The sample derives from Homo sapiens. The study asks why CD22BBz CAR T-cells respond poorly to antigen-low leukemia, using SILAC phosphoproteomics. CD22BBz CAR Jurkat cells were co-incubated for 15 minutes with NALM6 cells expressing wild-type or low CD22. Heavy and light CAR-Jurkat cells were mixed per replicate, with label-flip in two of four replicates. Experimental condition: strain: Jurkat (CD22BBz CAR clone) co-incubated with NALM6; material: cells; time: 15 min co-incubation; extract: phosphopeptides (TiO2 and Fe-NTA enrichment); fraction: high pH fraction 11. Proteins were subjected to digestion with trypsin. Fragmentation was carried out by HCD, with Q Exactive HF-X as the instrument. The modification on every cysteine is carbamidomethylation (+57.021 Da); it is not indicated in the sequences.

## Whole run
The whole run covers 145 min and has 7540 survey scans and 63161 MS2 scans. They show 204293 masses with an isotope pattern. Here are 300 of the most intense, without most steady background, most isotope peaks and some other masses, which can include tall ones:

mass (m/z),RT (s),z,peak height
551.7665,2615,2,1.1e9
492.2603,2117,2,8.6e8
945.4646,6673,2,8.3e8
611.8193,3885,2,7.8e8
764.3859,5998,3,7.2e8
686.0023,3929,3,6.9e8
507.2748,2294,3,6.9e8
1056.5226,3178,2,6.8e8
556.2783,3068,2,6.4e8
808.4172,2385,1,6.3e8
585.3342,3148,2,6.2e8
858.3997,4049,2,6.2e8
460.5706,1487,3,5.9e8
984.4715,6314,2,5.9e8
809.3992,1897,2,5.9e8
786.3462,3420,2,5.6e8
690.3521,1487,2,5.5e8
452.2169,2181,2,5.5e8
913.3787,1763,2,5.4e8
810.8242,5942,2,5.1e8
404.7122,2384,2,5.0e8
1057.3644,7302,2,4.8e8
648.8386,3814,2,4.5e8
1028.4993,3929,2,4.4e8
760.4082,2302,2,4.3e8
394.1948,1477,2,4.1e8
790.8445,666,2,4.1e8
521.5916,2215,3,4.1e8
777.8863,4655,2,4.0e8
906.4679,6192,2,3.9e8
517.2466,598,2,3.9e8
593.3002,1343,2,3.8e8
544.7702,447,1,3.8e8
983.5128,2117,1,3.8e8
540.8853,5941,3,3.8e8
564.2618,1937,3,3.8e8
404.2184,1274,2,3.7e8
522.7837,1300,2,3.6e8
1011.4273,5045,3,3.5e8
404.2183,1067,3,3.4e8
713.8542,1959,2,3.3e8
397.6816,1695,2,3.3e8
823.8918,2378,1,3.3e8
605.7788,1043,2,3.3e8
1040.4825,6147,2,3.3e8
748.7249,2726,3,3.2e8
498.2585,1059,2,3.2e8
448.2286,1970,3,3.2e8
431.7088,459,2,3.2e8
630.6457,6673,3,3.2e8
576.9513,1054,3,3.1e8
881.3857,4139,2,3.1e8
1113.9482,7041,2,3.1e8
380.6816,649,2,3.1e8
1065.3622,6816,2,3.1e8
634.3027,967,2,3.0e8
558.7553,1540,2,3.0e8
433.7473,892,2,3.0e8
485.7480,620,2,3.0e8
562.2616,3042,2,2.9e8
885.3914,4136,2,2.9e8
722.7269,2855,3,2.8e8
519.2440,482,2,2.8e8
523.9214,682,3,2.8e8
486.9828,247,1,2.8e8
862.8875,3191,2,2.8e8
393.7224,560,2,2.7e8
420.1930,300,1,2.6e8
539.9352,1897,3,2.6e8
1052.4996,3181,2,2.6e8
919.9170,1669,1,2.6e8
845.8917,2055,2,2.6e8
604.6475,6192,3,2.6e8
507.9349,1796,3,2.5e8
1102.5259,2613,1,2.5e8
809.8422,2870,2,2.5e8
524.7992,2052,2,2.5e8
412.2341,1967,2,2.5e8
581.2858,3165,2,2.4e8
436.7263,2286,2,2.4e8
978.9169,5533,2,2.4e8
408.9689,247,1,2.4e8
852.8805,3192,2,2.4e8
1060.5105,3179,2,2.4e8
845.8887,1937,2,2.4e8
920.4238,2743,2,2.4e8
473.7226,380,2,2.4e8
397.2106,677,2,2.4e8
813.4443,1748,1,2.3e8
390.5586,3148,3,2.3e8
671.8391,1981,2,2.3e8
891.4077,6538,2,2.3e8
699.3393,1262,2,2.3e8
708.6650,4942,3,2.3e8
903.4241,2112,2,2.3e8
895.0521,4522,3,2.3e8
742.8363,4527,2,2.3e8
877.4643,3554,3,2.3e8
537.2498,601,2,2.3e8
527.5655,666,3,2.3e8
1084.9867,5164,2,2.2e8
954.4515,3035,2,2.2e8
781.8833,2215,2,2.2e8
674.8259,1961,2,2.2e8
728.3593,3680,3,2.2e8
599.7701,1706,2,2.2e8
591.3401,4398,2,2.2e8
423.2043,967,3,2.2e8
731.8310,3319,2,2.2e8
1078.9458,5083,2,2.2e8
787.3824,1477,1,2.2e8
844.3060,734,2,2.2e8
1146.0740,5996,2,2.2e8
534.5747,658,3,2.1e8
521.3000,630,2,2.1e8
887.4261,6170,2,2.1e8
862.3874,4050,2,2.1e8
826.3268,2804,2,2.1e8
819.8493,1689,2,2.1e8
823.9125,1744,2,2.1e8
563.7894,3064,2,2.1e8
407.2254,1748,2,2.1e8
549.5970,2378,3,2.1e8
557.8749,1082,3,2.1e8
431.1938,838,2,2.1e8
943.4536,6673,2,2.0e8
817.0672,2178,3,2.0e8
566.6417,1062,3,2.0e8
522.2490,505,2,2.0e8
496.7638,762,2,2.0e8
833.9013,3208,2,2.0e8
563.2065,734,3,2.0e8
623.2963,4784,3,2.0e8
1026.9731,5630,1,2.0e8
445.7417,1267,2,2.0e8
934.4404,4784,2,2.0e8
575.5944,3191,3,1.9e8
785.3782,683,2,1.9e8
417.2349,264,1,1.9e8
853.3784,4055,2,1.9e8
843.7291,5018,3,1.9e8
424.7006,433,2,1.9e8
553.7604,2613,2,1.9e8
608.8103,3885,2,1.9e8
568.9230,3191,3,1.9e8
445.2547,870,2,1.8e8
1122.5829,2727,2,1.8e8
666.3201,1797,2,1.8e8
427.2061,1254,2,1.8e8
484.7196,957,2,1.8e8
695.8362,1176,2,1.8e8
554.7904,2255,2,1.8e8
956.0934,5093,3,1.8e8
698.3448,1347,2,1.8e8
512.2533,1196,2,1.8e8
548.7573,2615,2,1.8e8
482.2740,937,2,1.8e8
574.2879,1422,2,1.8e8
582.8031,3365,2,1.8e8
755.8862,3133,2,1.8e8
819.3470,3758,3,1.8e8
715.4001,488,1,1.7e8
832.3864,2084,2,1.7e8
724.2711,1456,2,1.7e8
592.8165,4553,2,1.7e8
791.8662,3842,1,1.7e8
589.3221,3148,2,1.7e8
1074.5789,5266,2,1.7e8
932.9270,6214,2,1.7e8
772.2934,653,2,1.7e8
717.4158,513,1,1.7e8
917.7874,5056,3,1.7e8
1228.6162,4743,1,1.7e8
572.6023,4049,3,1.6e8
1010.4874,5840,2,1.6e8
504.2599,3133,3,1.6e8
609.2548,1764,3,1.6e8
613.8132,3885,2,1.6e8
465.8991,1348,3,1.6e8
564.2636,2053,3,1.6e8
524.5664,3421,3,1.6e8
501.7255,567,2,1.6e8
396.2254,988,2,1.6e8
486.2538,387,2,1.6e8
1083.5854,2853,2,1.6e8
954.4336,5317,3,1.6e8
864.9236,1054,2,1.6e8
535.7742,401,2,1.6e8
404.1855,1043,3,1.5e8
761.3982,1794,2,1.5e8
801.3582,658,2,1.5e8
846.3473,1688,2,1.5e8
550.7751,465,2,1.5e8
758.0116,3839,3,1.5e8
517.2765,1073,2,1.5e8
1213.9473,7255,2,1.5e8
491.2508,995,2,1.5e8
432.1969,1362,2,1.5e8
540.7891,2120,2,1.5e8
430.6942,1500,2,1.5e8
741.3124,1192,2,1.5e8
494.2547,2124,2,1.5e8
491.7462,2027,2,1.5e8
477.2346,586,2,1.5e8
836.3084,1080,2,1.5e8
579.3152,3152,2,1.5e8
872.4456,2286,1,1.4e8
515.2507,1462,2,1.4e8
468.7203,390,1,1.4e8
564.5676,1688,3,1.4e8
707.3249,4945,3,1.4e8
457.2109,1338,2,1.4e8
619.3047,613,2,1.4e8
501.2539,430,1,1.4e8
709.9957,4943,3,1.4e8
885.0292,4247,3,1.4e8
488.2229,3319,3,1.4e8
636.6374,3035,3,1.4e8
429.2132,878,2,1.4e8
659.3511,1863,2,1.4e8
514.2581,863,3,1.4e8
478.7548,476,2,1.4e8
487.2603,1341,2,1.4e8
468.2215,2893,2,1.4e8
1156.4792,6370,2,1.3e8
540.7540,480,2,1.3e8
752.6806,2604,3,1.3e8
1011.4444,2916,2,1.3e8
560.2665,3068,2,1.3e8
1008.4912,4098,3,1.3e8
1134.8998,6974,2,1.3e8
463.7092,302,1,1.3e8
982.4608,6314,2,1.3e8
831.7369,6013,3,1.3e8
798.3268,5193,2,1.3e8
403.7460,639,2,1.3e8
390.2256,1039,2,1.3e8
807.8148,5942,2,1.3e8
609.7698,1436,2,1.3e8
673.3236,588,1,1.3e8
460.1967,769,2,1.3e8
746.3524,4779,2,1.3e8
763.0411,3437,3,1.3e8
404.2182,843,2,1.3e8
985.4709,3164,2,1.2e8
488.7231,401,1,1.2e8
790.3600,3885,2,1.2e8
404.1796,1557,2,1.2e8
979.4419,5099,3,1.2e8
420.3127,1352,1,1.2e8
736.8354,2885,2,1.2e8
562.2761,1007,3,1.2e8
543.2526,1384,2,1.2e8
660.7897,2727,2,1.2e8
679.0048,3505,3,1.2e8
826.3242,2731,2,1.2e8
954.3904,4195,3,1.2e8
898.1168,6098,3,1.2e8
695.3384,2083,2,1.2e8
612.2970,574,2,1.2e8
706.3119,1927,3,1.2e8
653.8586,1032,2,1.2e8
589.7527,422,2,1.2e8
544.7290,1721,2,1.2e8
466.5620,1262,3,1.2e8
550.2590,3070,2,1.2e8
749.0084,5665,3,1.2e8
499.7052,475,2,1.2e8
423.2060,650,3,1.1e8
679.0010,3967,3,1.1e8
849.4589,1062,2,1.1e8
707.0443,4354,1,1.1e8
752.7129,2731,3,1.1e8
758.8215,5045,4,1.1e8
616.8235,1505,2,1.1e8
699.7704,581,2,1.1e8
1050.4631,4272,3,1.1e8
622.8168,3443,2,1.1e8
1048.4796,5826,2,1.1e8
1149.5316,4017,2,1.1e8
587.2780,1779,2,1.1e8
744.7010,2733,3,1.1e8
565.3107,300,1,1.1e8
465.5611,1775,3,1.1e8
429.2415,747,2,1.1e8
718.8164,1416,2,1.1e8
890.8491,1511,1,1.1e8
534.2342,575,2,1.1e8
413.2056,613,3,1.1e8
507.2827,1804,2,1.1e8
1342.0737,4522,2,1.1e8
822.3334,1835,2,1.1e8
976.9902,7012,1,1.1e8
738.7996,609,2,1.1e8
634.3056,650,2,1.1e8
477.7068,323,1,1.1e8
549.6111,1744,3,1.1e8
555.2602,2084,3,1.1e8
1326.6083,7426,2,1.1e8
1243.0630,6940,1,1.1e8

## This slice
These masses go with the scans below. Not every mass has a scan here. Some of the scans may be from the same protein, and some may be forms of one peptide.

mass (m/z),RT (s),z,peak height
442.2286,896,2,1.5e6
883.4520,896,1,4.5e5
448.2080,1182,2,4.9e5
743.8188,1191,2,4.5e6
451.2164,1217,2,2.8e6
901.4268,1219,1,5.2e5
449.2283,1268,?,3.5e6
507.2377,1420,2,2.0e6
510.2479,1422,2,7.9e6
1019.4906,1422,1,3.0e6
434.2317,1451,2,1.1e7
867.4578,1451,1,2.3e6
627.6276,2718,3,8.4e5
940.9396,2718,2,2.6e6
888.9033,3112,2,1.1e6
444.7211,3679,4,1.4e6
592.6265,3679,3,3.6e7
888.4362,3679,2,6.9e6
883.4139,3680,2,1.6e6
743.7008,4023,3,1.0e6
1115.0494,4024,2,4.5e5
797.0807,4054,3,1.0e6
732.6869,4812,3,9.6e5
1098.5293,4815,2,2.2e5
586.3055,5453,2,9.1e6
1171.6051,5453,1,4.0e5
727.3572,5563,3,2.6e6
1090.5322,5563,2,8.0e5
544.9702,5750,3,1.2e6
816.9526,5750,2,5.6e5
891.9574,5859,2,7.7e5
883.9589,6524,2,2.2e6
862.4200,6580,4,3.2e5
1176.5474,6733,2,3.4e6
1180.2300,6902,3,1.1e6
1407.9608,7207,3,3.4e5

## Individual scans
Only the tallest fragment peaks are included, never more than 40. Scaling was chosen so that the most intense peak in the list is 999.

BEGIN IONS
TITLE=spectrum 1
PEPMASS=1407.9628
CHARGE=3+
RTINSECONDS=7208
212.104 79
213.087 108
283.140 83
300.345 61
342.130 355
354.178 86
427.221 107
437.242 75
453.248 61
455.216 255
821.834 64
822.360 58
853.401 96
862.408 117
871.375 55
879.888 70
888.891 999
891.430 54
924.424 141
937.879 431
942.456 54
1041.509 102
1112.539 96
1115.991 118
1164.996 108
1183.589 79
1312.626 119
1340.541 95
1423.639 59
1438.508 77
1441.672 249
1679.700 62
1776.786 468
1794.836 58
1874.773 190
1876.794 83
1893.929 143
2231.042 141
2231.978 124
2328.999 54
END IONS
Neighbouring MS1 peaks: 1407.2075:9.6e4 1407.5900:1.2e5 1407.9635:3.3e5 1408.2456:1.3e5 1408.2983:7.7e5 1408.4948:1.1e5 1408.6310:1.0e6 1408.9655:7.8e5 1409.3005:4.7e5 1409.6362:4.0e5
Possible sequences: {"LGLGIDEDEVAAEEPNAAVPDEIPPLEGDEDAS[Phospho]R[Label:13C(6)]MEEVD": "90%"}
Peak assignments: 212.104 (int PN), 213.087 (int PD), 283.140 (int PNA), 342.130 (int PDE), 354.178 (int PNAA), 437.242 (int EIPP), 453.248 (int PNAAV), 455.216 (int PDEI), 888.891 (y(16)-H3PO4²⁺), 924.424 (b(9)-H2O), 937.879 (y(16)²⁺), 942.456 (b(9)), 1041.509 (b(10)), 1112.539 (b(11)), 1115.991 (y(20)-H3PO4²⁺), 1164.996 (y(20)²⁺), 1183.589 (b(12)), 1312.626 (b(13)), 1340.541 (y(12)-H3PO4), 1423.639 (b(14)-H2O), 1438.508 (y(12)), 1441.672 (b(14)), 1679.700 (y(15)-H3PO4), 1776.786 (y(16)-H3PO4), 1794.836 (b(18)), 1874.773 (y(16)), 1893.929 (b(19))

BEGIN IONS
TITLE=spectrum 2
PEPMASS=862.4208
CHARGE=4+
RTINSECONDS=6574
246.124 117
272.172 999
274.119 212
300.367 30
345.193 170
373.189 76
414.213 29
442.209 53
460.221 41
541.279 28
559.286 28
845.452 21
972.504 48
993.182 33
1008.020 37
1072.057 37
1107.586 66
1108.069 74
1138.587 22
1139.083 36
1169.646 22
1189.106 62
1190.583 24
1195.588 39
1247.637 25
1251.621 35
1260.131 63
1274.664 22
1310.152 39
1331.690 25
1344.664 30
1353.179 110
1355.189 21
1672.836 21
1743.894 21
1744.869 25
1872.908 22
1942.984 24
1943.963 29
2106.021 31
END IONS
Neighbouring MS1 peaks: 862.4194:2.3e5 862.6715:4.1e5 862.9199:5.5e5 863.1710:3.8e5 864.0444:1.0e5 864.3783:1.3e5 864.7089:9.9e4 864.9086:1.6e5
Possible sequences: {"GS[Phospho]FVSVENGLYAQAGERPPHTGPGLTLFPDPR": "75%", "GSFVS[Phospho]VENGLYAQAGERPPHTGPGLTLFPDPR": "15%"}
Peak assignments, assuming the first: 272.172 (y(2)), 274.119 (b(3)-H3PO4), 373.189 (b(4)-H3PO4), 414.213 (int AGER), 460.221 (b(5)-H3PO4), 559.286 (b(6)-H3PO4), 845.452 (y(7)), 972.504 (y(18)²⁺), 1008.020 (y(19)²⁺), 1072.057 (y(20)²⁺), 1107.586 (y(21)²⁺), 1169.646 (y(11)), 1189.106 (y(22)²⁺)

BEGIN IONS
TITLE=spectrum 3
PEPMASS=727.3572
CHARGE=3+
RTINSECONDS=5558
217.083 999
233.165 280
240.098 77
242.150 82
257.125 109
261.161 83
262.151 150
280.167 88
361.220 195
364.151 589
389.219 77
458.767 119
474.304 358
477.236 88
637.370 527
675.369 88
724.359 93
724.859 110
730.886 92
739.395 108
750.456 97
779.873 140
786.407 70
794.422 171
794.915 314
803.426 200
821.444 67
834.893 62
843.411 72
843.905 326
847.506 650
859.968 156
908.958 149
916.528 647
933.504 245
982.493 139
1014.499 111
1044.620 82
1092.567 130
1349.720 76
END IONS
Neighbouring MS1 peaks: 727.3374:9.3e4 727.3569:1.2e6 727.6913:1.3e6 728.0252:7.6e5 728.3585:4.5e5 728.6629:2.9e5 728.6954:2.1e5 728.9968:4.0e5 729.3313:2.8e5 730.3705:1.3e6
Possible sequences: {"SEFIQQSSMKS[Phospho]PLYLVSR": "99%"}
Peak assignments: 217.083 (b(2)), 233.165 (int FI-CO), 242.150 (int IQ), 257.125 (int QQ), 261.161 (int FI), 262.151 (y(2)), 361.220 (y(3)), 364.151 (b(3)), 389.219 (int FIQ), 458.767 (y(8)-H3PO4²⁺), 474.304 (y(4)), 477.236 (b(4)), 637.370 (y(5)), 675.369 (y(12)-H3PO4²⁺), 724.359 (y(12)²⁺), 724.859 (y(12)²⁺ 13C), 739.395 (y(13)-H3PO4²⁺), 750.456 (y(6)), 779.873 (y(13)-NH3²⁺), 803.426 (y(14)-H3PO4²⁺), 843.411 (y(14)-H2O²⁺), 843.905 (y(14)-NH3²⁺), 847.506 (y(7)), 859.968 (y(15)-H3PO4²⁺), 908.958 (y(15)²⁺), 916.528 (y(8)-H3PO4), 933.504 (y(16)-H3PO4²⁺), 982.493 (y(16)²⁺), 1014.499 (y(8)), 1044.620 (y(9)-H3PO4), 1349.720 (y(12)-H3PO4)

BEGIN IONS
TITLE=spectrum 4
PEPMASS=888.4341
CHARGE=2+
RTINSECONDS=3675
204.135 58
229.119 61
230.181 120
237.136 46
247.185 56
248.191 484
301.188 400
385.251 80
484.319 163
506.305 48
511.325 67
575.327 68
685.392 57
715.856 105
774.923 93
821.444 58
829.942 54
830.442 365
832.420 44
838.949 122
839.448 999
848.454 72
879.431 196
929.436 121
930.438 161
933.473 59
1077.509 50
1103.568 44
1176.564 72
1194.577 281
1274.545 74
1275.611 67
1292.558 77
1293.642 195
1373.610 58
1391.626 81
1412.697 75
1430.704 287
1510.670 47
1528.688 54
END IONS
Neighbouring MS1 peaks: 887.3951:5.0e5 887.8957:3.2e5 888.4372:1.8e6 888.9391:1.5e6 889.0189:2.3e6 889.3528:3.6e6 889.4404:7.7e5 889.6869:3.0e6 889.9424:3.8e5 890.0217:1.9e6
Possible sequences: {"ETR[Label:13C(6)]IS[Phospho]FVEEDVHPK[Label:2H(4)]": "85%"}
Peak assignments: 229.119 (int VE), 230.181 (y(2)-H2O), 237.136 (int VH), 248.191 (y(2)), 385.251 (y(3)), 484.319 (y(4)), 506.305 (b(4)), 575.327 (b(5)-H3PO4), 715.856 (b(12)-H3PO4²⁺), 774.923 (y(13)-H3PO4²⁺), 839.448 (precursor-H3PO4²⁺), 879.431 (precursor-H2O²⁺), 1103.568 (y(9)), 1194.577 (b(10)-H3PO4), 1274.545 (b(10)-H2O), 1292.558 (b(10)), 1293.642 (b(11)-H3PO4), 1373.610 (b(11)-H2O), 1391.626 (b(11)), 1430.704 (b(12)-H3PO4), 1510.670 (b(12)-H2O), 1528.688 (b(12))

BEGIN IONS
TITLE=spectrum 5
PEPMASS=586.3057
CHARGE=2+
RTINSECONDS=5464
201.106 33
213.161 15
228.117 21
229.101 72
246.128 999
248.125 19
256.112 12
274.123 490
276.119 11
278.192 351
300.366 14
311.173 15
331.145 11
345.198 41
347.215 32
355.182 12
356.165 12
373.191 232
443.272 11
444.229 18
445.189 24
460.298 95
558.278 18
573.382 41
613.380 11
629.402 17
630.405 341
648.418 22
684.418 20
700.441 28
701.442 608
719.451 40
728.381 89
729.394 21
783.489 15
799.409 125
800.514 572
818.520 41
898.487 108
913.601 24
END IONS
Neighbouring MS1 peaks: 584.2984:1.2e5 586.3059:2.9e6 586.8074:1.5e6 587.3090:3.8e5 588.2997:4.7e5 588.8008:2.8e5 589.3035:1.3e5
Possible sequences: {"CLVAGLLS[Phospho]PR[Label:13C(6)]": "99%"}
Peak assignments: 213.161 (int LV), 246.128 (a(2)), 256.112 (b(2)-H2O), 274.123 (b(2)), 278.192 (y(2)), 345.198 (a(3)), 347.215 (y(3)-H3PO4), 355.182 (b(3)-H2O), 373.191 (b(3)), 444.229 (b(4)), 445.189 (y(3)), 460.298 (y(4)-H3PO4), 558.278 (y(4)), 573.382 (y(5)-H3PO4), 630.405 (y(6)-H3PO4), 701.442 (y(7)-H3PO4), 728.381 (y(6)), 800.514 (y(8)-H3PO4), 898.487 (y(8)), 913.601 (y(9)-H3PO4)

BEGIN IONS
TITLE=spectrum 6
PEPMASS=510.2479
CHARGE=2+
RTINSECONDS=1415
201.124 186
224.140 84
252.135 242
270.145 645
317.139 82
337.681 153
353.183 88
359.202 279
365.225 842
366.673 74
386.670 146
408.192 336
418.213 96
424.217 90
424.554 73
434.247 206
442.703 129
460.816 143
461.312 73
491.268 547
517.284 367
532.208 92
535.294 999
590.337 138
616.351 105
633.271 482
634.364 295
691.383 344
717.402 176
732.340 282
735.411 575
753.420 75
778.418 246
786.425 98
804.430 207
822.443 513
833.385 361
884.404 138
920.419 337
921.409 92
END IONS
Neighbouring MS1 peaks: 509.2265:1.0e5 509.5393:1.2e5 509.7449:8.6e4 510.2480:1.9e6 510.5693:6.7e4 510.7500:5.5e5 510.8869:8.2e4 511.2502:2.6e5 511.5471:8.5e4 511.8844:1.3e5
Possible sequences: {"VSTVTS[Phospho]PSR[Label:13C(6)]": "98%"}
Peak assignments: 201.124 (int TV), 270.145 (b(3)-H2O), 317.139 (y(5)²⁺), 365.225 (y(3)), 366.673 (y(6)²⁺), 408.192 (y(7)-H2O²⁺), 434.247 (y(4)-H3PO4), 535.294 (y(5)-H3PO4), 633.271 (y(5)), 634.364 (y(6)-H3PO4), 732.340 (y(6)), 735.411 (y(7)-H3PO4), 822.443 (y(8)-H3PO4), 833.385 (y(7)), 920.419 (y(8))

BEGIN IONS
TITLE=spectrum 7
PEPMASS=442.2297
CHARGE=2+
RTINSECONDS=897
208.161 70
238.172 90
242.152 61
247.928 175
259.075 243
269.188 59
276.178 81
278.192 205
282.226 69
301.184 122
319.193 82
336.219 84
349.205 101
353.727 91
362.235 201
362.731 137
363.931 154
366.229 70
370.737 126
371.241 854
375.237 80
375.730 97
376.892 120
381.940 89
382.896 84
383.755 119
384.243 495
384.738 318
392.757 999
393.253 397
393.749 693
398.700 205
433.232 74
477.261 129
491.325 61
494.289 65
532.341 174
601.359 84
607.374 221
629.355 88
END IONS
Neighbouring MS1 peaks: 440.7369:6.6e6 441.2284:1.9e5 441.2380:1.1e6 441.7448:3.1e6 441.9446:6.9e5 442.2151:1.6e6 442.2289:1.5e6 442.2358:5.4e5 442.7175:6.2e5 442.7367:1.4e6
Possible sequences: {"EM[Oxidation]LQQSK[Label:2H(4)]": "85%"}
Peak assignments: 238.172 (y(2)), 259.075 (b(2)-H2O), 349.205 (y(3)-NH3), 366.229 (y(3)), 477.261 (y(4)-NH3), 494.289 (y(4)), 607.374 (y(5))

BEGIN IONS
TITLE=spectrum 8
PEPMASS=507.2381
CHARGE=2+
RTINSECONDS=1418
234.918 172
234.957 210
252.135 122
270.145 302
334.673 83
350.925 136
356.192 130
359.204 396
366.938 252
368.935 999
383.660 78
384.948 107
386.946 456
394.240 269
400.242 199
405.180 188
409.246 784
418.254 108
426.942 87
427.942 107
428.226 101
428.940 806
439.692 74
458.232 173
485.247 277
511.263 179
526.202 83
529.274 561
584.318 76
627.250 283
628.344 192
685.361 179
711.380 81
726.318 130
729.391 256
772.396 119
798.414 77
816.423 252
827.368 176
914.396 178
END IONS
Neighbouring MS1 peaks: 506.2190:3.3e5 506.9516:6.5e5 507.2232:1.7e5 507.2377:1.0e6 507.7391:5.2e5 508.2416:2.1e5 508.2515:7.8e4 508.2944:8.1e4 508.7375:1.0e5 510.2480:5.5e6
Relative to scan 6, the neutral mass is about 6.02 Da lighter. Shifted by that mass: that scan's y(3) to 359.204, y(5) to 627.250, y(6) to 726.318, y(7) to 827.368, y(8) to 914.396.
Possible sequences: {"VSTVTS[Phospho]PSR": "99%"}
Peak assignments: 270.145 (b(3)-H2O), 359.204 (y(3)), 405.180 (y(7)-H2O²⁺), 428.226 (y(4)-H3PO4), 526.202 (y(4)), 529.274 (y(5)-H3PO4), 627.250 (y(5)), 628.344 (y(6)-H3PO4), 726.318 (y(6)), 729.391 (y(7)-H3PO4), 816.423 (y(8)-H3PO4), 827.368 (y(7)), 914.396 (y(8))

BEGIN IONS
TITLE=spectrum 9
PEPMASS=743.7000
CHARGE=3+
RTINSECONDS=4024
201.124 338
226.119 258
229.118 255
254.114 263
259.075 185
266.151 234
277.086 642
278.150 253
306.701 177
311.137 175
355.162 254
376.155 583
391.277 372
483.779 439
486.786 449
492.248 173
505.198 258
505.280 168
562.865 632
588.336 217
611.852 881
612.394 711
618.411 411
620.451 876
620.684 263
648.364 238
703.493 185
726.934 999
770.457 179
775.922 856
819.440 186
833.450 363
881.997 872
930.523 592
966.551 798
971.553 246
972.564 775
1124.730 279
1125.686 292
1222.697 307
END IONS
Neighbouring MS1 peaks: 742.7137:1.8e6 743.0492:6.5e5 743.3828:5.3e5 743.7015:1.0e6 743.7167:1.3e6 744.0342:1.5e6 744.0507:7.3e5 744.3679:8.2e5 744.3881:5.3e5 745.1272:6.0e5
Possible sequences: {"DIM[Oxidation]ESSPGSSPPNLT[Phospho]PK[Label:2H(4)]PLR[Label:13C(6)]": "90%"}
Peak assignments: 201.124 (a(2)), 229.118 (b(2)), 259.075 (int M[Oxidation]E-H2O), 277.086 (int M[Oxidation]E), 376.155 (b(3)), 391.277 (y(3)), 505.198 (b(4)), 562.865 (y(10)-H3PO4²⁺), 611.852 (y(10)²⁺), 620.451 (y(5)), 703.493 (y(6)-H3PO4), 726.934 (y(14)-H3PO4²⁺), 775.922 (y(14)²⁺), 819.440 (y(15)²⁺), 1124.730 (y(10)-H3PO4), 1222.697 (y(10))

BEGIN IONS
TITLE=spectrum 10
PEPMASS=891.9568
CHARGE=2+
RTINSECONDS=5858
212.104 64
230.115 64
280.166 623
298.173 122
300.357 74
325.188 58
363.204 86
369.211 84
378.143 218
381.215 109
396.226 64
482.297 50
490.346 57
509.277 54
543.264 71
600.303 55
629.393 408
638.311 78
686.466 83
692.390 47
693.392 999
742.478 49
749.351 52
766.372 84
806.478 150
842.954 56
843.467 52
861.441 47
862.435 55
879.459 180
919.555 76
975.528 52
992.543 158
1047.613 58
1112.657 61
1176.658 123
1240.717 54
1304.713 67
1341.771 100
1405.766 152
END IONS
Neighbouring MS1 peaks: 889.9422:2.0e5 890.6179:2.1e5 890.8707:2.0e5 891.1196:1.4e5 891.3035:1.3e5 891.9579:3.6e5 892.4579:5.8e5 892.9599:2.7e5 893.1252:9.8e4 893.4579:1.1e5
Possible sequences: {"S[Phospho]PLTQEQLIPNLAM[Oxidation]K[Label:2H(4)]": "99%"}
Peak assignments: 212.104 (int PN), 230.115 (int TQ), 280.166 (b(3)-H3PO4), 298.173 (y(2)), 325.188 (int IPN), 369.211 (y(3)), 378.143 (b(3)), 381.215 (b(4)-H3PO4), 396.226 (int PNLA), 482.297 (y(4)), 509.277 (b(5)-H3PO4), 629.393 (y(6)-CH4SO), 638.311 (b(6)-H3PO4), 693.392 (y(6)), 742.478 (y(7)-CH4SO), 766.372 (b(7)-H3PO4), 806.478 (y(7)), 842.954 (precursor-H3PO4²⁺), 879.459 (b(8)-H3PO4), 919.555 (y(8)), 992.543 (b(9)-H3PO4), 1047.613 (y(9)), 1112.657 (y(10)-CH4SO), 1176.658 (y(10)), 1240.717 (y(11)-CH4SO), 1304.713 (y(11)), 1341.771 (y(12)-CH4SO), 1405.766 (y(12))

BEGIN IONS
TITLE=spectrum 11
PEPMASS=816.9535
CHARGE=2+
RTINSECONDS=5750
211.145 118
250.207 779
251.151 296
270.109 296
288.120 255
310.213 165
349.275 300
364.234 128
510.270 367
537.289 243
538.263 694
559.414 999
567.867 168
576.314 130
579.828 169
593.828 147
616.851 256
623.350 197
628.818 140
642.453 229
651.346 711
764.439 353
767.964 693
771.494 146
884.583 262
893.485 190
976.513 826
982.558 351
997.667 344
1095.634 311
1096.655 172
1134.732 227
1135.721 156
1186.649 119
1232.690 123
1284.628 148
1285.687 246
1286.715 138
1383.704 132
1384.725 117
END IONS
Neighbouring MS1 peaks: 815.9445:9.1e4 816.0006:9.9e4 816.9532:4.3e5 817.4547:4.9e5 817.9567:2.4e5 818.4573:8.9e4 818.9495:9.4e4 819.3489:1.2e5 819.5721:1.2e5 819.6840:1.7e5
Possible sequences: {"ASELHLLET[Phospho]PLVVK[Label:2H(4)]": "99%"}
Peak assignments: 211.145 (int PL), 250.207 (y(2)), 251.151 (int LH), 270.109 (b(3)-H2O), 288.120 (b(3)), 310.213 (int PLV), 349.275 (y(3)), 364.234 (int LHL), 510.270 (a(5)), 537.289 (b(10)-H3PO4²⁺), 538.263 (b(5)), 559.414 (y(5)), 567.867 (y(10)-H3PO4²⁺), 593.828 (b(11)-H3PO4²⁺), 616.851 (y(10)²⁺), 623.350 (a(6)), 642.453 (y(6)-H3PO4), 651.346 (b(6)), 764.439 (b(7)), 767.964 (precursor-H3PO4²⁺), 771.494 (y(7)-H3PO4), 884.583 (y(8)-H3PO4), 893.485 (b(8)), 976.513 (b(9)-H3PO4), 982.558 (y(8)), 997.667 (y(9)-H3PO4), 1095.634 (y(9)), 1134.732 (y(10)-H3PO4), 1186.649 (b(11)-H3PO4), 1232.690 (y(10)), 1284.628 (b(11)), 1383.704 (b(12))

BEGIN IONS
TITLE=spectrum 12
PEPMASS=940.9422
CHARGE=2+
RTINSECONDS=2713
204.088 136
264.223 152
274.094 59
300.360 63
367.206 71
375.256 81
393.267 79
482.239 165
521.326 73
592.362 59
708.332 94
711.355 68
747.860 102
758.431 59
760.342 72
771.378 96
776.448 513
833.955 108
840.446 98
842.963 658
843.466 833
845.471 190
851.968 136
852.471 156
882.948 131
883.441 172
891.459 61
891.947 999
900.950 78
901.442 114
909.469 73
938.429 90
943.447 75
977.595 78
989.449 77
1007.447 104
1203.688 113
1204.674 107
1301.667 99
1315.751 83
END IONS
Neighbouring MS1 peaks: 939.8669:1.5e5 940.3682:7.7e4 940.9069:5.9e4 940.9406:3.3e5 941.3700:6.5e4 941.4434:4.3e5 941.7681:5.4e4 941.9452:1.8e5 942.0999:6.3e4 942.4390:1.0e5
Possible sequences: {"LGAGGGS[Phospho]PEK[Label:2H(4)]S[Phospho]PSAQELK[Label:2H(4)]": "99%"}
Peak assignments: 264.223 (y(2)), 375.256 (y(3)-H2O), 393.267 (y(3)), 482.239 (b(7)-H3PO4), 521.326 (y(4)), 592.362 (y(5)), 708.332 (b(9)-H3PO4), 758.431 (y(7)-H2O), 760.342 (b(16)-H3PO4²⁺), 771.378 (y(15)-H3PO4²⁺), 776.448 (y(7)), 845.471 (y(8)-H3PO4), 891.947 (precursor-H3PO4²⁺), 938.429 (b(10)), 943.447 (y(8)), 977.595 (y(9)-H3PO4), 1007.447 (b(11)-H3PO4), 1203.688 (y(11)-H3PO4), 1301.667 (y(11))

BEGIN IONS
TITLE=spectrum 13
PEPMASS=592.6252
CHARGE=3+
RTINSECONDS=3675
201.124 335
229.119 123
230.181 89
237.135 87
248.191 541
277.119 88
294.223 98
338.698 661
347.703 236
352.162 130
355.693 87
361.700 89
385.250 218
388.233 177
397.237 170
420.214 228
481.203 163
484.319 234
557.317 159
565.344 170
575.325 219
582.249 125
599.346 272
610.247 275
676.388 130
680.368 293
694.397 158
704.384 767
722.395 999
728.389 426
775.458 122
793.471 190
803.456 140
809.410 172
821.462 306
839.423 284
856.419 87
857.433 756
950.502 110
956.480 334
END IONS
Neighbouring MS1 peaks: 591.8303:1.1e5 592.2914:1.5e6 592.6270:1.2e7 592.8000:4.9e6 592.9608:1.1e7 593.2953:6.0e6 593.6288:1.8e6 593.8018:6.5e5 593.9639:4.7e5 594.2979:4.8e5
The same neutral mass as scan 4, in a different charge state and at about the same time. Shared peaks include that scan's y(2), y(3) and y(4).
Possible sequences: {"ETR[Label:13C(6)]IS[Phospho]FVEEDVHPK[Label:2H(4)]": "85%", "ET[Phospho]R[Label:13C(6)]ISFVEEDVHPK[Label:2H(4)]": "10%"}
Peak assignments, assuming the first: 201.124 (int VE-CO), 229.119 (int VE), 230.181 (y(2)-H2O), 237.135 (int VH), 248.191 (y(2)), 352.162 (int DVH), 355.693 (y(6)-H2O²⁺), 361.700 (b(6)-H3PO4²⁺), 385.250 (y(3)), 420.214 (y(7)-H2O²⁺), 481.203 (int EDVH), 484.319 (y(4)), 575.325 (b(5)-H3PO4), 599.346 (y(5)), 722.395 (b(6)-H3PO4), 728.389 (y(6)), 821.462 (b(7)-H3PO4), 839.423 (y(7)-H2O), 857.433 (y(7)), 950.502 (b(8)-H3PO4)

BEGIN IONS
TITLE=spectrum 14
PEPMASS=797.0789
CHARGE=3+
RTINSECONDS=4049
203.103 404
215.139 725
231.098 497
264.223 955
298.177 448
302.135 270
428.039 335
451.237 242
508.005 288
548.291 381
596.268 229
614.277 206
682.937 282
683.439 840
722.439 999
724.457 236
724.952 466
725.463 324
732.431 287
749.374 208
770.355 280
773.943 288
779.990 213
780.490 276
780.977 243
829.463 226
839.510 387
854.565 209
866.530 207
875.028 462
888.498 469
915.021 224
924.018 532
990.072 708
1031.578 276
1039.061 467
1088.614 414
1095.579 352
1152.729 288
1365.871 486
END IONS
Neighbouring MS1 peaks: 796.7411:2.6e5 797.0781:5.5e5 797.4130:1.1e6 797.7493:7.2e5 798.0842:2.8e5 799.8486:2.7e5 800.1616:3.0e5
Possible sequences: {"LTTEATQT[Phospho]PVS[Phospho]NK[Label:2H(4)]K[Label:2H(4)]PVFDLK[Label:2H(4)]": "90%"}
Peak assignments: 203.103 (int TT), 215.139 (b(2)), 231.098 (int TE), 264.223 (y(2)), 298.177 (b(3)-H2O), 302.135 (int TEA), 683.439 (y(12)-H3PO4²⁺), 722.439 (y(6)), 732.431 (y(12)²⁺), 773.943 (y(13)-H3PO4²⁺), 854.565 (y(7)), 888.498 (y(15)-H3PO4²⁺), 924.018 (y(16)-H3PO4²⁺), 1039.061 (y(18)-H3PO4²⁺), 1365.871 (y(12)-H3PO4)

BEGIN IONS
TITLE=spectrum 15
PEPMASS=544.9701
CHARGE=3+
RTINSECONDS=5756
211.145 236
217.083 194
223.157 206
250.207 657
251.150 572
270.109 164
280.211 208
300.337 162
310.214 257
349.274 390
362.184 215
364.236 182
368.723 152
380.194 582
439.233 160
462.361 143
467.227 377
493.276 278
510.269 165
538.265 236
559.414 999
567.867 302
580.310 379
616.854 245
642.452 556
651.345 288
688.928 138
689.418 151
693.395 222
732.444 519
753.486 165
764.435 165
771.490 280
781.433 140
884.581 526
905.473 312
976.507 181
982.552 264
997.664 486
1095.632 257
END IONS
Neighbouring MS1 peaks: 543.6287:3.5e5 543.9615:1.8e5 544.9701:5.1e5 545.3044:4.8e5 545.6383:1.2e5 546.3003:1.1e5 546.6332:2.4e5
The same neutral mass as scan 11, in a different charge state and at about the same time. Shared peaks include scan 11's b(6), b(7), y(2), y(3), y(5), y(8), y(9) and y(10)²⁺.
Possible sequences: {"ASELHLLET[Phospho]PLVVK[Label:2H(4)]": "99%"}
Peak assignments: 211.145 (int PL), 217.083 (int SE), 223.157 (int LH-CO), 250.207 (y(2)), 251.150 (int LH), 270.109 (b(3)-H2O), 280.211 (y(5)²⁺), 310.214 (int PLV), 349.274 (y(3)), 362.184 (int ELH-H2O), 364.236 (int LHL), 380.194 (int ELH), 462.361 (y(4)), 467.227 (int SELH), 493.276 (int ELHL), 510.269 (a(5)), 538.265 (b(5)), 559.414 (y(5)), 567.867 (y(10)-H3PO4²⁺), 616.854 (y(10)²⁺), 642.452 (y(6)-H3PO4), 651.345 (b(6)), 688.928 (y(12)-H3PO4²⁺), 732.444 (y(13)-H3PO4²⁺), 764.435 (b(7)), 771.490 (y(7)-H3PO4), 781.433 (y(13)²⁺), 884.581 (y(8)-H3PO4), 976.507 (b(9)-H3PO4), 982.552 (y(8)), 997.664 (y(9)-H3PO4), 1095.632 (y(9))

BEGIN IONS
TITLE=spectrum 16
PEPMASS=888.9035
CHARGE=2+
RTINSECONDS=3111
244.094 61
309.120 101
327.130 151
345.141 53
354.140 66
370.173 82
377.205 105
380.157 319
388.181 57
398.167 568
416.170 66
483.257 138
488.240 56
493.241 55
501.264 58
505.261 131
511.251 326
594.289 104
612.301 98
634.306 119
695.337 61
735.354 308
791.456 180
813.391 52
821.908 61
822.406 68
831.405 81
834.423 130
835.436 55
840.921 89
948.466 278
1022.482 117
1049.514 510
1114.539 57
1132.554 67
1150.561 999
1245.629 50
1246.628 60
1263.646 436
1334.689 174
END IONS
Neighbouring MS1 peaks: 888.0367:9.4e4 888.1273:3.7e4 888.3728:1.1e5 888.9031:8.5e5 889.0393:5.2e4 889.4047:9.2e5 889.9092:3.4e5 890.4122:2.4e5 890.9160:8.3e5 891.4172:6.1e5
Possible sequences: {"SS[Phospho]STALTTNVTEQTEK": "45%", "SSS[Phospho]TALTTNVTEQTEK": "30%", "S[Phospho]SSTALTTNVTEQTEK": "20%"}
Peak assignments, assuming the first: 244.094 (b(3)-H3PO4), 345.141 (b(4)-H3PO4), 377.205 (y(3)), 488.240 (y(4)-NH3), 505.261 (y(4)), 634.306 (y(5)), 735.354 (y(6)), 834.423 (y(7)), 948.466 (y(8)), 1049.514 (y(9)), 1132.554 (y(10)-H2O), 1150.561 (y(10)), 1245.629 (y(11)-H2O), 1246.628 (y(11)-NH3), 1263.646 (y(11)), 1334.689 (y(12))

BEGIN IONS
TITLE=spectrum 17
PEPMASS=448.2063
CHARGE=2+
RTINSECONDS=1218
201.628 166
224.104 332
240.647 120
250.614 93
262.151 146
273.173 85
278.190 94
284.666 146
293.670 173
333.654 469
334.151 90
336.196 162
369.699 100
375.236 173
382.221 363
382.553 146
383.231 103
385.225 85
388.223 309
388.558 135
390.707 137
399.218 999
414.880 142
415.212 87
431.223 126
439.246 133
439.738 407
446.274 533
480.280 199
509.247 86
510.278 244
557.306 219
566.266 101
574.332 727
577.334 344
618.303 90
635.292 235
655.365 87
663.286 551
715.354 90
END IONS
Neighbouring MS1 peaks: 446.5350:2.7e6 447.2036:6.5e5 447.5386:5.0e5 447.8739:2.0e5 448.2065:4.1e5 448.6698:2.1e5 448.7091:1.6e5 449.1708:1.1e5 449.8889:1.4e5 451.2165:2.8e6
Possible sequences: {"GS[Phospho]PQAISR": "99%"}
Peak assignments: 224.104 (b(3)-H3PO4), 262.151 (y(2)), 336.196 (y(6)²⁺), 375.236 (y(3)), 399.218 (precursor-H3PO4²⁺), 446.274 (y(4)), 557.306 (y(5)-NH3), 574.332 (y(5))

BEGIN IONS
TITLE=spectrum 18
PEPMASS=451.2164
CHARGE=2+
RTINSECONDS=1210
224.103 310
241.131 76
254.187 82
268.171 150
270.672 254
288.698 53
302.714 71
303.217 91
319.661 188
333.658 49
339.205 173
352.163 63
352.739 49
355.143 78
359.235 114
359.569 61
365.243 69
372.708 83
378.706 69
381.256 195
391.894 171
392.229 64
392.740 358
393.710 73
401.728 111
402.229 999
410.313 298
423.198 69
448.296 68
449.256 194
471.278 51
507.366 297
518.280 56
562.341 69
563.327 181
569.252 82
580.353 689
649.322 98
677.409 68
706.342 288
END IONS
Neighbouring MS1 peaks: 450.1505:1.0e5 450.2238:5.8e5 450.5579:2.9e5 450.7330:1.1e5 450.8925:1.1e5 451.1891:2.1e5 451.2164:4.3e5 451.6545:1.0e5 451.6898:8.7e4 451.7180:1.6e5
Compared with scan 17, the neutral mass is about 6.02 Da heavier. Moved by the same mass, divided by the ion's charge: scan 17's y(2) to 268.171, y(3) to 381.256, y(5) to 580.353, y(6)²⁺ to 339.205.
Possible sequences: {"GS[Phospho]PQAISR[Label:13C(6)]": "99%"}
Peak assignments: 224.103 (b(3)-H3PO4), 268.171 (y(2)), 339.205 (y(6)²⁺), 352.163 (b(4)-H3PO4), 381.256 (y(3)), 402.229 (precursor-H3PO4²⁺), 423.198 (b(5)-H3PO4), 562.341 (y(5)-H2O), 563.327 (y(5)-NH3), 580.353 (y(5)), 677.409 (y(6))

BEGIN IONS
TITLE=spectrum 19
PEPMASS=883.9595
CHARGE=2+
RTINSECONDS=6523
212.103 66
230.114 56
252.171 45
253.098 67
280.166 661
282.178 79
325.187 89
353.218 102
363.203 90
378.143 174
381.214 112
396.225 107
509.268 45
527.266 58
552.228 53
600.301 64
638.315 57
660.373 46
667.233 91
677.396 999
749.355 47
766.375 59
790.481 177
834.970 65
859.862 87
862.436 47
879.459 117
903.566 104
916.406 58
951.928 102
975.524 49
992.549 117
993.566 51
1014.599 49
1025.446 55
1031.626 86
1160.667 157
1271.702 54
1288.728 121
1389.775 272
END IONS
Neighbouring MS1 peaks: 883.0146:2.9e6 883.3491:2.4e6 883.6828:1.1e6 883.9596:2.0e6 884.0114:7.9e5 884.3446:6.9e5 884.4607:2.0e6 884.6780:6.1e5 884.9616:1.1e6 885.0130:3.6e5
Against scan 10, this peptide measures about 15.99 Da lighter. Shared peaks include scan 10's b(3). Moved by the same mass: that scan's y(2) to 282.178, y(3) to 353.218, y(6) to 677.396, y(7) to 790.481, y(8) to 903.566.
Possible sequences: {"S[Phospho]PLTQEQLIPNLAMK[Label:2H(4)]": "99%"}
Peak assignments: 212.103 (int PN), 230.114 (int TQ), 280.166 (b(3)-H3PO4), 282.178 (y(2)), 325.187 (int IPN), 353.218 (y(3)), 378.143 (b(3)), 381.214 (b(4)-H3PO4), 396.225 (int PNLA), 527.266 (int PNLAM), 638.315 (b(6)-H3PO4), 660.373 (y(6)-NH3), 677.396 (y(6)), 766.375 (b(7)-H3PO4), 790.481 (y(7)), 834.970 (precursor-H3PO4²⁺), 879.459 (b(8)-H3PO4), 903.566 (y(8)), 992.549 (b(9)-H3PO4), 1014.599 (y(9)-NH3), 1031.626 (y(9)), 1160.667 (y(10)), 1271.702 (y(11)-NH3), 1288.728 (y(11)), 1389.775 (y(12))

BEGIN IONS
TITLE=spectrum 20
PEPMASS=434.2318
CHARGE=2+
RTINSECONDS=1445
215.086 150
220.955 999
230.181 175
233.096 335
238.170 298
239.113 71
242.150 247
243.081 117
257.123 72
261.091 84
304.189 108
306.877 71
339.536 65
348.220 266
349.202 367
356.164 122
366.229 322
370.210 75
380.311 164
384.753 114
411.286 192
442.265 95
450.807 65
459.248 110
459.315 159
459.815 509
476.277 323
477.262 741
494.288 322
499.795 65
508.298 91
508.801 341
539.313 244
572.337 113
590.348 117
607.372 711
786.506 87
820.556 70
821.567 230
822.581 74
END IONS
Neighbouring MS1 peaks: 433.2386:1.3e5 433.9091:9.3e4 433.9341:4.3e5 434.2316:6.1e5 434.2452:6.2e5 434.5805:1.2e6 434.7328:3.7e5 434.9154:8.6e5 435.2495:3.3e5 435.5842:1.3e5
Relative to scan 7, this peptide measures about 16.00 Da lighter. Recurring here: that scan's y(2), y(3), y(4) and y(5).
Possible sequences: {"EMLQQSK[Label:2H(4)]": "99%"}
Peak assignments: 233.096 (a(2)), 238.170 (y(2)), 242.150 (int LQ), 243.081 (b(2)-H2O), 257.123 (int QQ), 261.091 (b(2)), 304.189 (y(5)²⁺), 348.220 (y(3)-H2O), 349.202 (y(3)-NH3), 356.164 (b(3)-H2O), 366.229 (y(3)), 370.210 (int LQQ), 476.277 (y(4)-H2O), 477.262 (y(4)-NH3), 494.288 (y(4)), 590.348 (y(5)-NH3), 607.372 (y(5))

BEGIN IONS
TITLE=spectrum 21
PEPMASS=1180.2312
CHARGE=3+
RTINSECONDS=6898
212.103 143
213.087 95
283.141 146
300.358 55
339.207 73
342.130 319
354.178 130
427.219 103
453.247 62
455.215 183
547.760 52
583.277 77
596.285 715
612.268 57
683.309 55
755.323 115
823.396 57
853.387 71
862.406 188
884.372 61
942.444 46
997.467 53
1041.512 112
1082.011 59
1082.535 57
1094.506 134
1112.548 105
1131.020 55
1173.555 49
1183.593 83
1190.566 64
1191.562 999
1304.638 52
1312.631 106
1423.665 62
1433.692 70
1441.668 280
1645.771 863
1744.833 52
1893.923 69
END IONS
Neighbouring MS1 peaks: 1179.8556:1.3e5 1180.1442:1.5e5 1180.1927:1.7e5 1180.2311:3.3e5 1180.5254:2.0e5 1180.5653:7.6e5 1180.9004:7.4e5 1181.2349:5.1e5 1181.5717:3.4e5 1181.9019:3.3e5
Relative to scan 1, this peptide measures about 683.19 Da lighter. Recurring here: that scan's b(9), b(10), b(11), b(12), b(13), b(14) and b(19). Moved by the same mass, divided by the ion's charge: scan 1's y(12) to 755.323 (y(7) here), y(16) to 1191.562 (y(11) here), y(16)²⁺ to 596.285 (y(11)²⁺ here), y(20)²⁺ to 823.396 (y(15)²⁺ here).
Possible sequences: {"LGLGIDEDEVAAEEPNAAVPDEIPPLEGDEDASR[Label:13C(6)]": "99%"}
Peak assignments: 212.103 (int PN), 213.087 (int PD), 283.141 (y(5)-H2O²⁺), 339.207 (y(3)), 342.130 (int PDE), 354.178 (int PNAA), 453.247 (int PNAAV), 455.215 (int PDEI), 547.760 (y(10)²⁺), 583.277 (y(5)), 596.285 (y(11)²⁺), 755.323 (y(7)), 823.396 (y(15)²⁺), 884.372 (y(8)), 942.444 (b(9)), 997.467 (y(9)), 1041.512 (b(10)), 1094.506 (y(10)), 1112.548 (b(11)), 1173.555 (y(11)-H2O), 1183.593 (b(12)), 1191.562 (y(11)), 1304.638 (y(12)), 1312.631 (b(13)), 1423.665 (b(14)-H2O), 1433.692 (y(13)), 1441.668 (b(14)), 1645.771 (y(15)), 1744.833 (y(16)), 1893.923 (b(19))

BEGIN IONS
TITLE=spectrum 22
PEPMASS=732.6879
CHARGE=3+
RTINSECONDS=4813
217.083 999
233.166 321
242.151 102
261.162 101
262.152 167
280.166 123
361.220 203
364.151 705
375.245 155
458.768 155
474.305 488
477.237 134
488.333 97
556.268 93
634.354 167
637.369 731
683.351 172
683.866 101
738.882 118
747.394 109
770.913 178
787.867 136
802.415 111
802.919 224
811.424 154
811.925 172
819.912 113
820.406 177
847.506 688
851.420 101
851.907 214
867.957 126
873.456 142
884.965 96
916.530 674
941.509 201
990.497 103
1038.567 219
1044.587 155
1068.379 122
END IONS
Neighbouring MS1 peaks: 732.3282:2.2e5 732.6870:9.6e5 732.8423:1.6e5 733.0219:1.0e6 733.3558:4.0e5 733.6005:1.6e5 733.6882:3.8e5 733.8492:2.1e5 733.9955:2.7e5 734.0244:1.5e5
Compared with scan 3, this peptide measures about 15.99 Da heavier. The peaks in common include that scan's b(2), b(3), b(4), y(2), y(3), y(4), y(5) and y(7). Shifted by that mass, divided by the ion's charge: that scan's y(16)²⁺ to 990.497.
Possible sequences: {"SEFIQQSSM[Oxidation]KS[Phospho]PLYLVSR": "98%"}
Peak assignments: 217.083 (b(2)), 233.166 (int FI-CO), 242.151 (int IQ), 261.162 (int FI), 262.152 (y(2)), 361.220 (y(3)), 364.151 (b(3)), 458.768 (y(8)-H3PO4²⁺), 474.305 (y(4)), 477.237 (b(4)), 637.369 (y(5)), 747.394 (y(13)-H3PO4²⁺), 787.867 (y(13)-NH3²⁺), 811.424 (y(14)-H3PO4²⁺), 811.925 (y(14)-H3PO4²⁺ 13C), 847.506 (y(7)), 851.907 (y(14)-NH3²⁺), 916.530 (y(8)-H3PO4), 941.509 (y(16)-H3PO4²⁺), 990.497 (y(16)²⁺)

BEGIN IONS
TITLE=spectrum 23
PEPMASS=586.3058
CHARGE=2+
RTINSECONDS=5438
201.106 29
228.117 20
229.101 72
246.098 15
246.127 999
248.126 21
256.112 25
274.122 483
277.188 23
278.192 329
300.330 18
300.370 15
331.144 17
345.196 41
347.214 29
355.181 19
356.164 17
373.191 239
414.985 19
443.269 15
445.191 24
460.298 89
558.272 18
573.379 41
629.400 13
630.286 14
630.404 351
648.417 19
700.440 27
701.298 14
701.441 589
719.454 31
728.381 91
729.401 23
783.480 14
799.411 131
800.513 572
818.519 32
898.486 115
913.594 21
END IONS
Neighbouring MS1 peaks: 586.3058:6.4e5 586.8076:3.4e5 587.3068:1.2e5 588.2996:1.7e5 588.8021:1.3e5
Same precursor as scan 5 and at about the same time. Shared peaks include that scan's b(2), b(3), y(2), y(3), y(4), y(6) and y(8).
Possible sequences: {"CLVAGLLS[Phospho]PR[Label:13C(6)]": "99%"}
Peak assignments: 246.127 (a(2)), 256.112 (b(2)-H2O), 274.122 (b(2)), 278.192 (y(2)), 345.196 (a(3)), 347.214 (y(3)-H3PO4), 355.181 (b(3)-H2O), 373.191 (b(3)), 445.191 (y(3)), 460.298 (y(4)-H3PO4), 558.272 (y(4)), 573.379 (y(5)-H3PO4), 630.404 (y(6)-H3PO4), 701.441 (y(7)-H3PO4), 728.381 (y(6)), 799.411 (y(7)), 800.513 (y(8)-H3PO4), 898.486 (y(8)), 913.594 (y(9)-H3PO4)

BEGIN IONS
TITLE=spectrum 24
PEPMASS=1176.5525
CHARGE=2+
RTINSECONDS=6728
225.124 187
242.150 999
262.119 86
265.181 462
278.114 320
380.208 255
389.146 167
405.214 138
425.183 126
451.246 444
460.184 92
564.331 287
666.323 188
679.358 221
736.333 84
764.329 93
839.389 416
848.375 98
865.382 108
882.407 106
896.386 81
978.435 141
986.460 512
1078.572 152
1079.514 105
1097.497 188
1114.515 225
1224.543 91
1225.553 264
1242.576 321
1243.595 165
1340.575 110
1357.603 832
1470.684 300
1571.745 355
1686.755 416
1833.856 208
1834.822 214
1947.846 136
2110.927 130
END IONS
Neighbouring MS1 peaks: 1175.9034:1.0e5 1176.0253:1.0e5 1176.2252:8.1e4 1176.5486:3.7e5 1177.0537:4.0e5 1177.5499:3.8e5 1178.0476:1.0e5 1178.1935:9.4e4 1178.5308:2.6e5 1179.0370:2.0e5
Possible sequences: {"LQYNFDTIDQQFCDLADNK[Label:2H(4)]": "90%"}
Peak assignments: 225.124 (b(2)-NH3), 242.150 (b(2)), 262.119 (int NF), 265.181 (y(2)), 278.114 (int YN), 380.208 (y(3)), 405.214 (b(3)), 425.183 (int YNF), 451.246 (y(4)), 460.184 (int CDLA), 564.331 (y(5)), 666.323 (b(5)), 679.358 (y(6)), 764.329 (b(6)-NH3), 839.389 (y(7)), 865.382 (b(7)-NH3), 882.407 (b(7)), 986.460 (y(8)), 1097.497 (y(9)-NH3), 1114.515 (y(9)), 1225.553 (y(10)-NH3), 1242.576 (y(10)), 1340.575 (y(11)-NH3), 1357.603 (y(11)), 1470.684 (y(12)), 1571.745 (y(13)), 1686.755 (y(14)), 2110.927 (y(17))

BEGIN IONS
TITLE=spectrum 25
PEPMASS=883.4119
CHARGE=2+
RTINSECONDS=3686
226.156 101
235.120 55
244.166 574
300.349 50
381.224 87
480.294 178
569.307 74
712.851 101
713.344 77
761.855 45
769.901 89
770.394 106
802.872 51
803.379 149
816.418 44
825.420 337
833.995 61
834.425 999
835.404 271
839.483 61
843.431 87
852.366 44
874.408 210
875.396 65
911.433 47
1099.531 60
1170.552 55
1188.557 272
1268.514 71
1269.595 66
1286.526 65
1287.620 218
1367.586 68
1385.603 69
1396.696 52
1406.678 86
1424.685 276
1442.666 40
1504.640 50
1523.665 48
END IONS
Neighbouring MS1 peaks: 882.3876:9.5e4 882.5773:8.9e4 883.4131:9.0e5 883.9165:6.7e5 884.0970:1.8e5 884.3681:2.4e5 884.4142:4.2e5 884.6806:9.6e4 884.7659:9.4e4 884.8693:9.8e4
Possible sequences: {"ETRIS[Phospho]FVEEDVHPK": "75%", "ET[Phospho]RISFVEEDVHPK": "15%"}
Peak assignments, assuming the first: 226.156 (y(2)-H2O), 235.120 (int HP), 244.166 (y(2)), 381.224 (y(3)), 480.294 (y(4)), 569.307 (b(5)-H3PO4), 712.851 (b(12)-H3PO4²⁺), 769.901 (y(13)-H3PO4²⁺), 834.425 (precursor-H3PO4²⁺), 835.404 (y(7)-H2O), 874.408 (precursor-H2O²⁺), 1099.531 (y(9)), 1188.557 (b(10)-H3PO4), 1268.514 (b(10)-H2O), 1286.526 (b(10)), 1287.620 (b(11)-H3PO4), 1367.586 (b(11)-H2O), 1385.603 (b(11)), 1424.685 (b(12)-H3PO4), 1504.640 (b(12)-H2O)

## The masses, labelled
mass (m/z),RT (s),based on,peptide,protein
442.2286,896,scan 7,EM[Oxidation]LQQSK[Label:2H(4)],HSP90AB1 (or a close relative)
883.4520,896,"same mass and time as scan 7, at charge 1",EM[Oxidation]LQQSK[Label:2H(4)],HSP90AB1 (or a close relative)
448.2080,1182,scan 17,GS[Phospho]PQAISR,AHCTF1
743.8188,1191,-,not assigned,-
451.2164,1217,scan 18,GS[Phospho]PQAISR[Label:13C(6)],AHCTF1
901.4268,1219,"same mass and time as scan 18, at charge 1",GS[Phospho]PQAISR[Label:13C(6)],AHCTF1
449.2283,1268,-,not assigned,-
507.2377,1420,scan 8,VSTVTS[Phospho]PSR,AHCTF1
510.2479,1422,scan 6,VSTVTS[Phospho]PSR[Label:13C(6)],AHCTF1
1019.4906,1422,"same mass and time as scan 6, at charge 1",VSTVTS[Phospho]PSR[Label:13C(6)],AHCTF1
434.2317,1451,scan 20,EMLQQSK[Label:2H(4)],HSP90AB1 (or a close relative)
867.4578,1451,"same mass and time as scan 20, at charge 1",EMLQQSK[Label:2H(4)],HSP90AB1 (or a close relative)
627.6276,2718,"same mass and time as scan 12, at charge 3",LGAGGGS[Phospho]PEK[Label:2H(4)]S[Phospho]PSAQELK[Label:2H(4)],STUB1
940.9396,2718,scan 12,LGAGGGS[Phospho]PEK[Label:2H(4)]S[Phospho]PSAQELK[Label:2H(4)],STUB1
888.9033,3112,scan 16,SS[Phospho]STALTTNVTEQTEK (site uncertain),AHCTF1
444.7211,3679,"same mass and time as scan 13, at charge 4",ETR[Label:13C(6)]IS[Phospho]FVEEDVHPK[Label:2H(4)] (site uncertain),AHCTF1
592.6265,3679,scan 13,ETR[Label:13C(6)]IS[Phospho]FVEEDVHPK[Label:2H(4)] (site uncertain),AHCTF1
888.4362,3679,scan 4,ETR[Label:13C(6)]IS[Phospho]FVEEDVHPK[Label:2H(4)],AHCTF1
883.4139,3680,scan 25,ETRIS[Phospho]FVEEDVHPK (site uncertain),AHCTF1
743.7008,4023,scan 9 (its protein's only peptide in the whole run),DIM[Oxidation]ESSPGSSPPNLT[Phospho]PK[Label:2H(4)]PLR[Label:13C(6)],ABL1 (rests on one peptide)
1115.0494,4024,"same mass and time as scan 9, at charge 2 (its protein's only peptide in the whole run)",DIM[Oxidation]ESSPGSSPPNLT[Phospho]PK[Label:2H(4)]PLR[Label:13C(6)],ABL1 (rests on one peptide)
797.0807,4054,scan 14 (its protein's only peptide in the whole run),LTTEATQT[Phospho]PVS[Phospho]NK[Label:2H(4)]K[Label:2H(4)]PVFDLK[Label:2H(4)],NUSAP1 (rests on one peptide)
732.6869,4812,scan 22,SEFIQQSSM[Oxidation]KS[Phospho]PLYLVSR,AHCTF1
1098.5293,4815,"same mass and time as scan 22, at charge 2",SEFIQQSSM[Oxidation]KS[Phospho]PLYLVSR,AHCTF1
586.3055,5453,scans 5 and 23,CLVAGLLS[Phospho]PR[Label:13C(6)],AHCTF1
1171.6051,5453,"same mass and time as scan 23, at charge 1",CLVAGLLS[Phospho]PR[Label:13C(6)],AHCTF1
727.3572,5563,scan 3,SEFIQQSSMKS[Phospho]PLYLVSR,AHCTF1
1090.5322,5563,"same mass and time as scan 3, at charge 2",SEFIQQSSMKS[Phospho]PLYLVSR,AHCTF1
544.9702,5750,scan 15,ASELHLLET[Phospho]PLVVK[Label:2H(4)],AHCTF1
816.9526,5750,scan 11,ASELHLLET[Phospho]PLVVK[Label:2H(4)],AHCTF1
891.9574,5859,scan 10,S[Phospho]PLTQEQLIPNLAM[Oxidation]K[Label:2H(4)],STUB1
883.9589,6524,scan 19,S[Phospho]PLTQEQLIPNLAMK[Label:2H(4)],STUB1
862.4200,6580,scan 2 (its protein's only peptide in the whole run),GS[Phospho]FVSVENGLYAQAGERPPHTGPGLTLFPDPR (site uncertain),PVRIG (rests on one peptide)
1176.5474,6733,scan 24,LQYNFDTIDQQFCDLADNK[Label:2H(4)],AHCTF1
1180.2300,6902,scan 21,LGLGIDEDEVAAEEPNAAVPDEIPPLEGDEDASR[Label:13C(6)],HSP90AB1
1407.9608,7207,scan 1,LGLGIDEDEVAAEEPNAAVPDEIPPLEGDEDAS[Phospho]R[Label:13C(6)]MEEVD,HSP90AB1

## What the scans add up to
- Scans 1, 7, 20 and 21: 3 peptides of Heat shock protein HSP 90-beta (HSP90AB1, P08238). These scans cover residues 393-399 and 686-724 of its 724 residues. 1 of the peptides could also come from a close relative.
- Scans 3, 4, 5, 6, 8, 11, 13, 15, 16, 17, 18, 22, 23, 24 and 25: 8 peptides of Protein ELYS (AHCTF1, Q8WYP5). These scans cover residues 521-530, 1132-1149, 1159-1180, 1228-1241, 1342-1357, 1553-1571 and 1893-1901 of its 2266 residues.
- Scans 10, 12 and 19: 2 peptides of E3 ubiquitin-protein ligase CHIP (STUB1, Q9UNE7). These scans cover residues 13-30 and 273-287 of its 303 residues.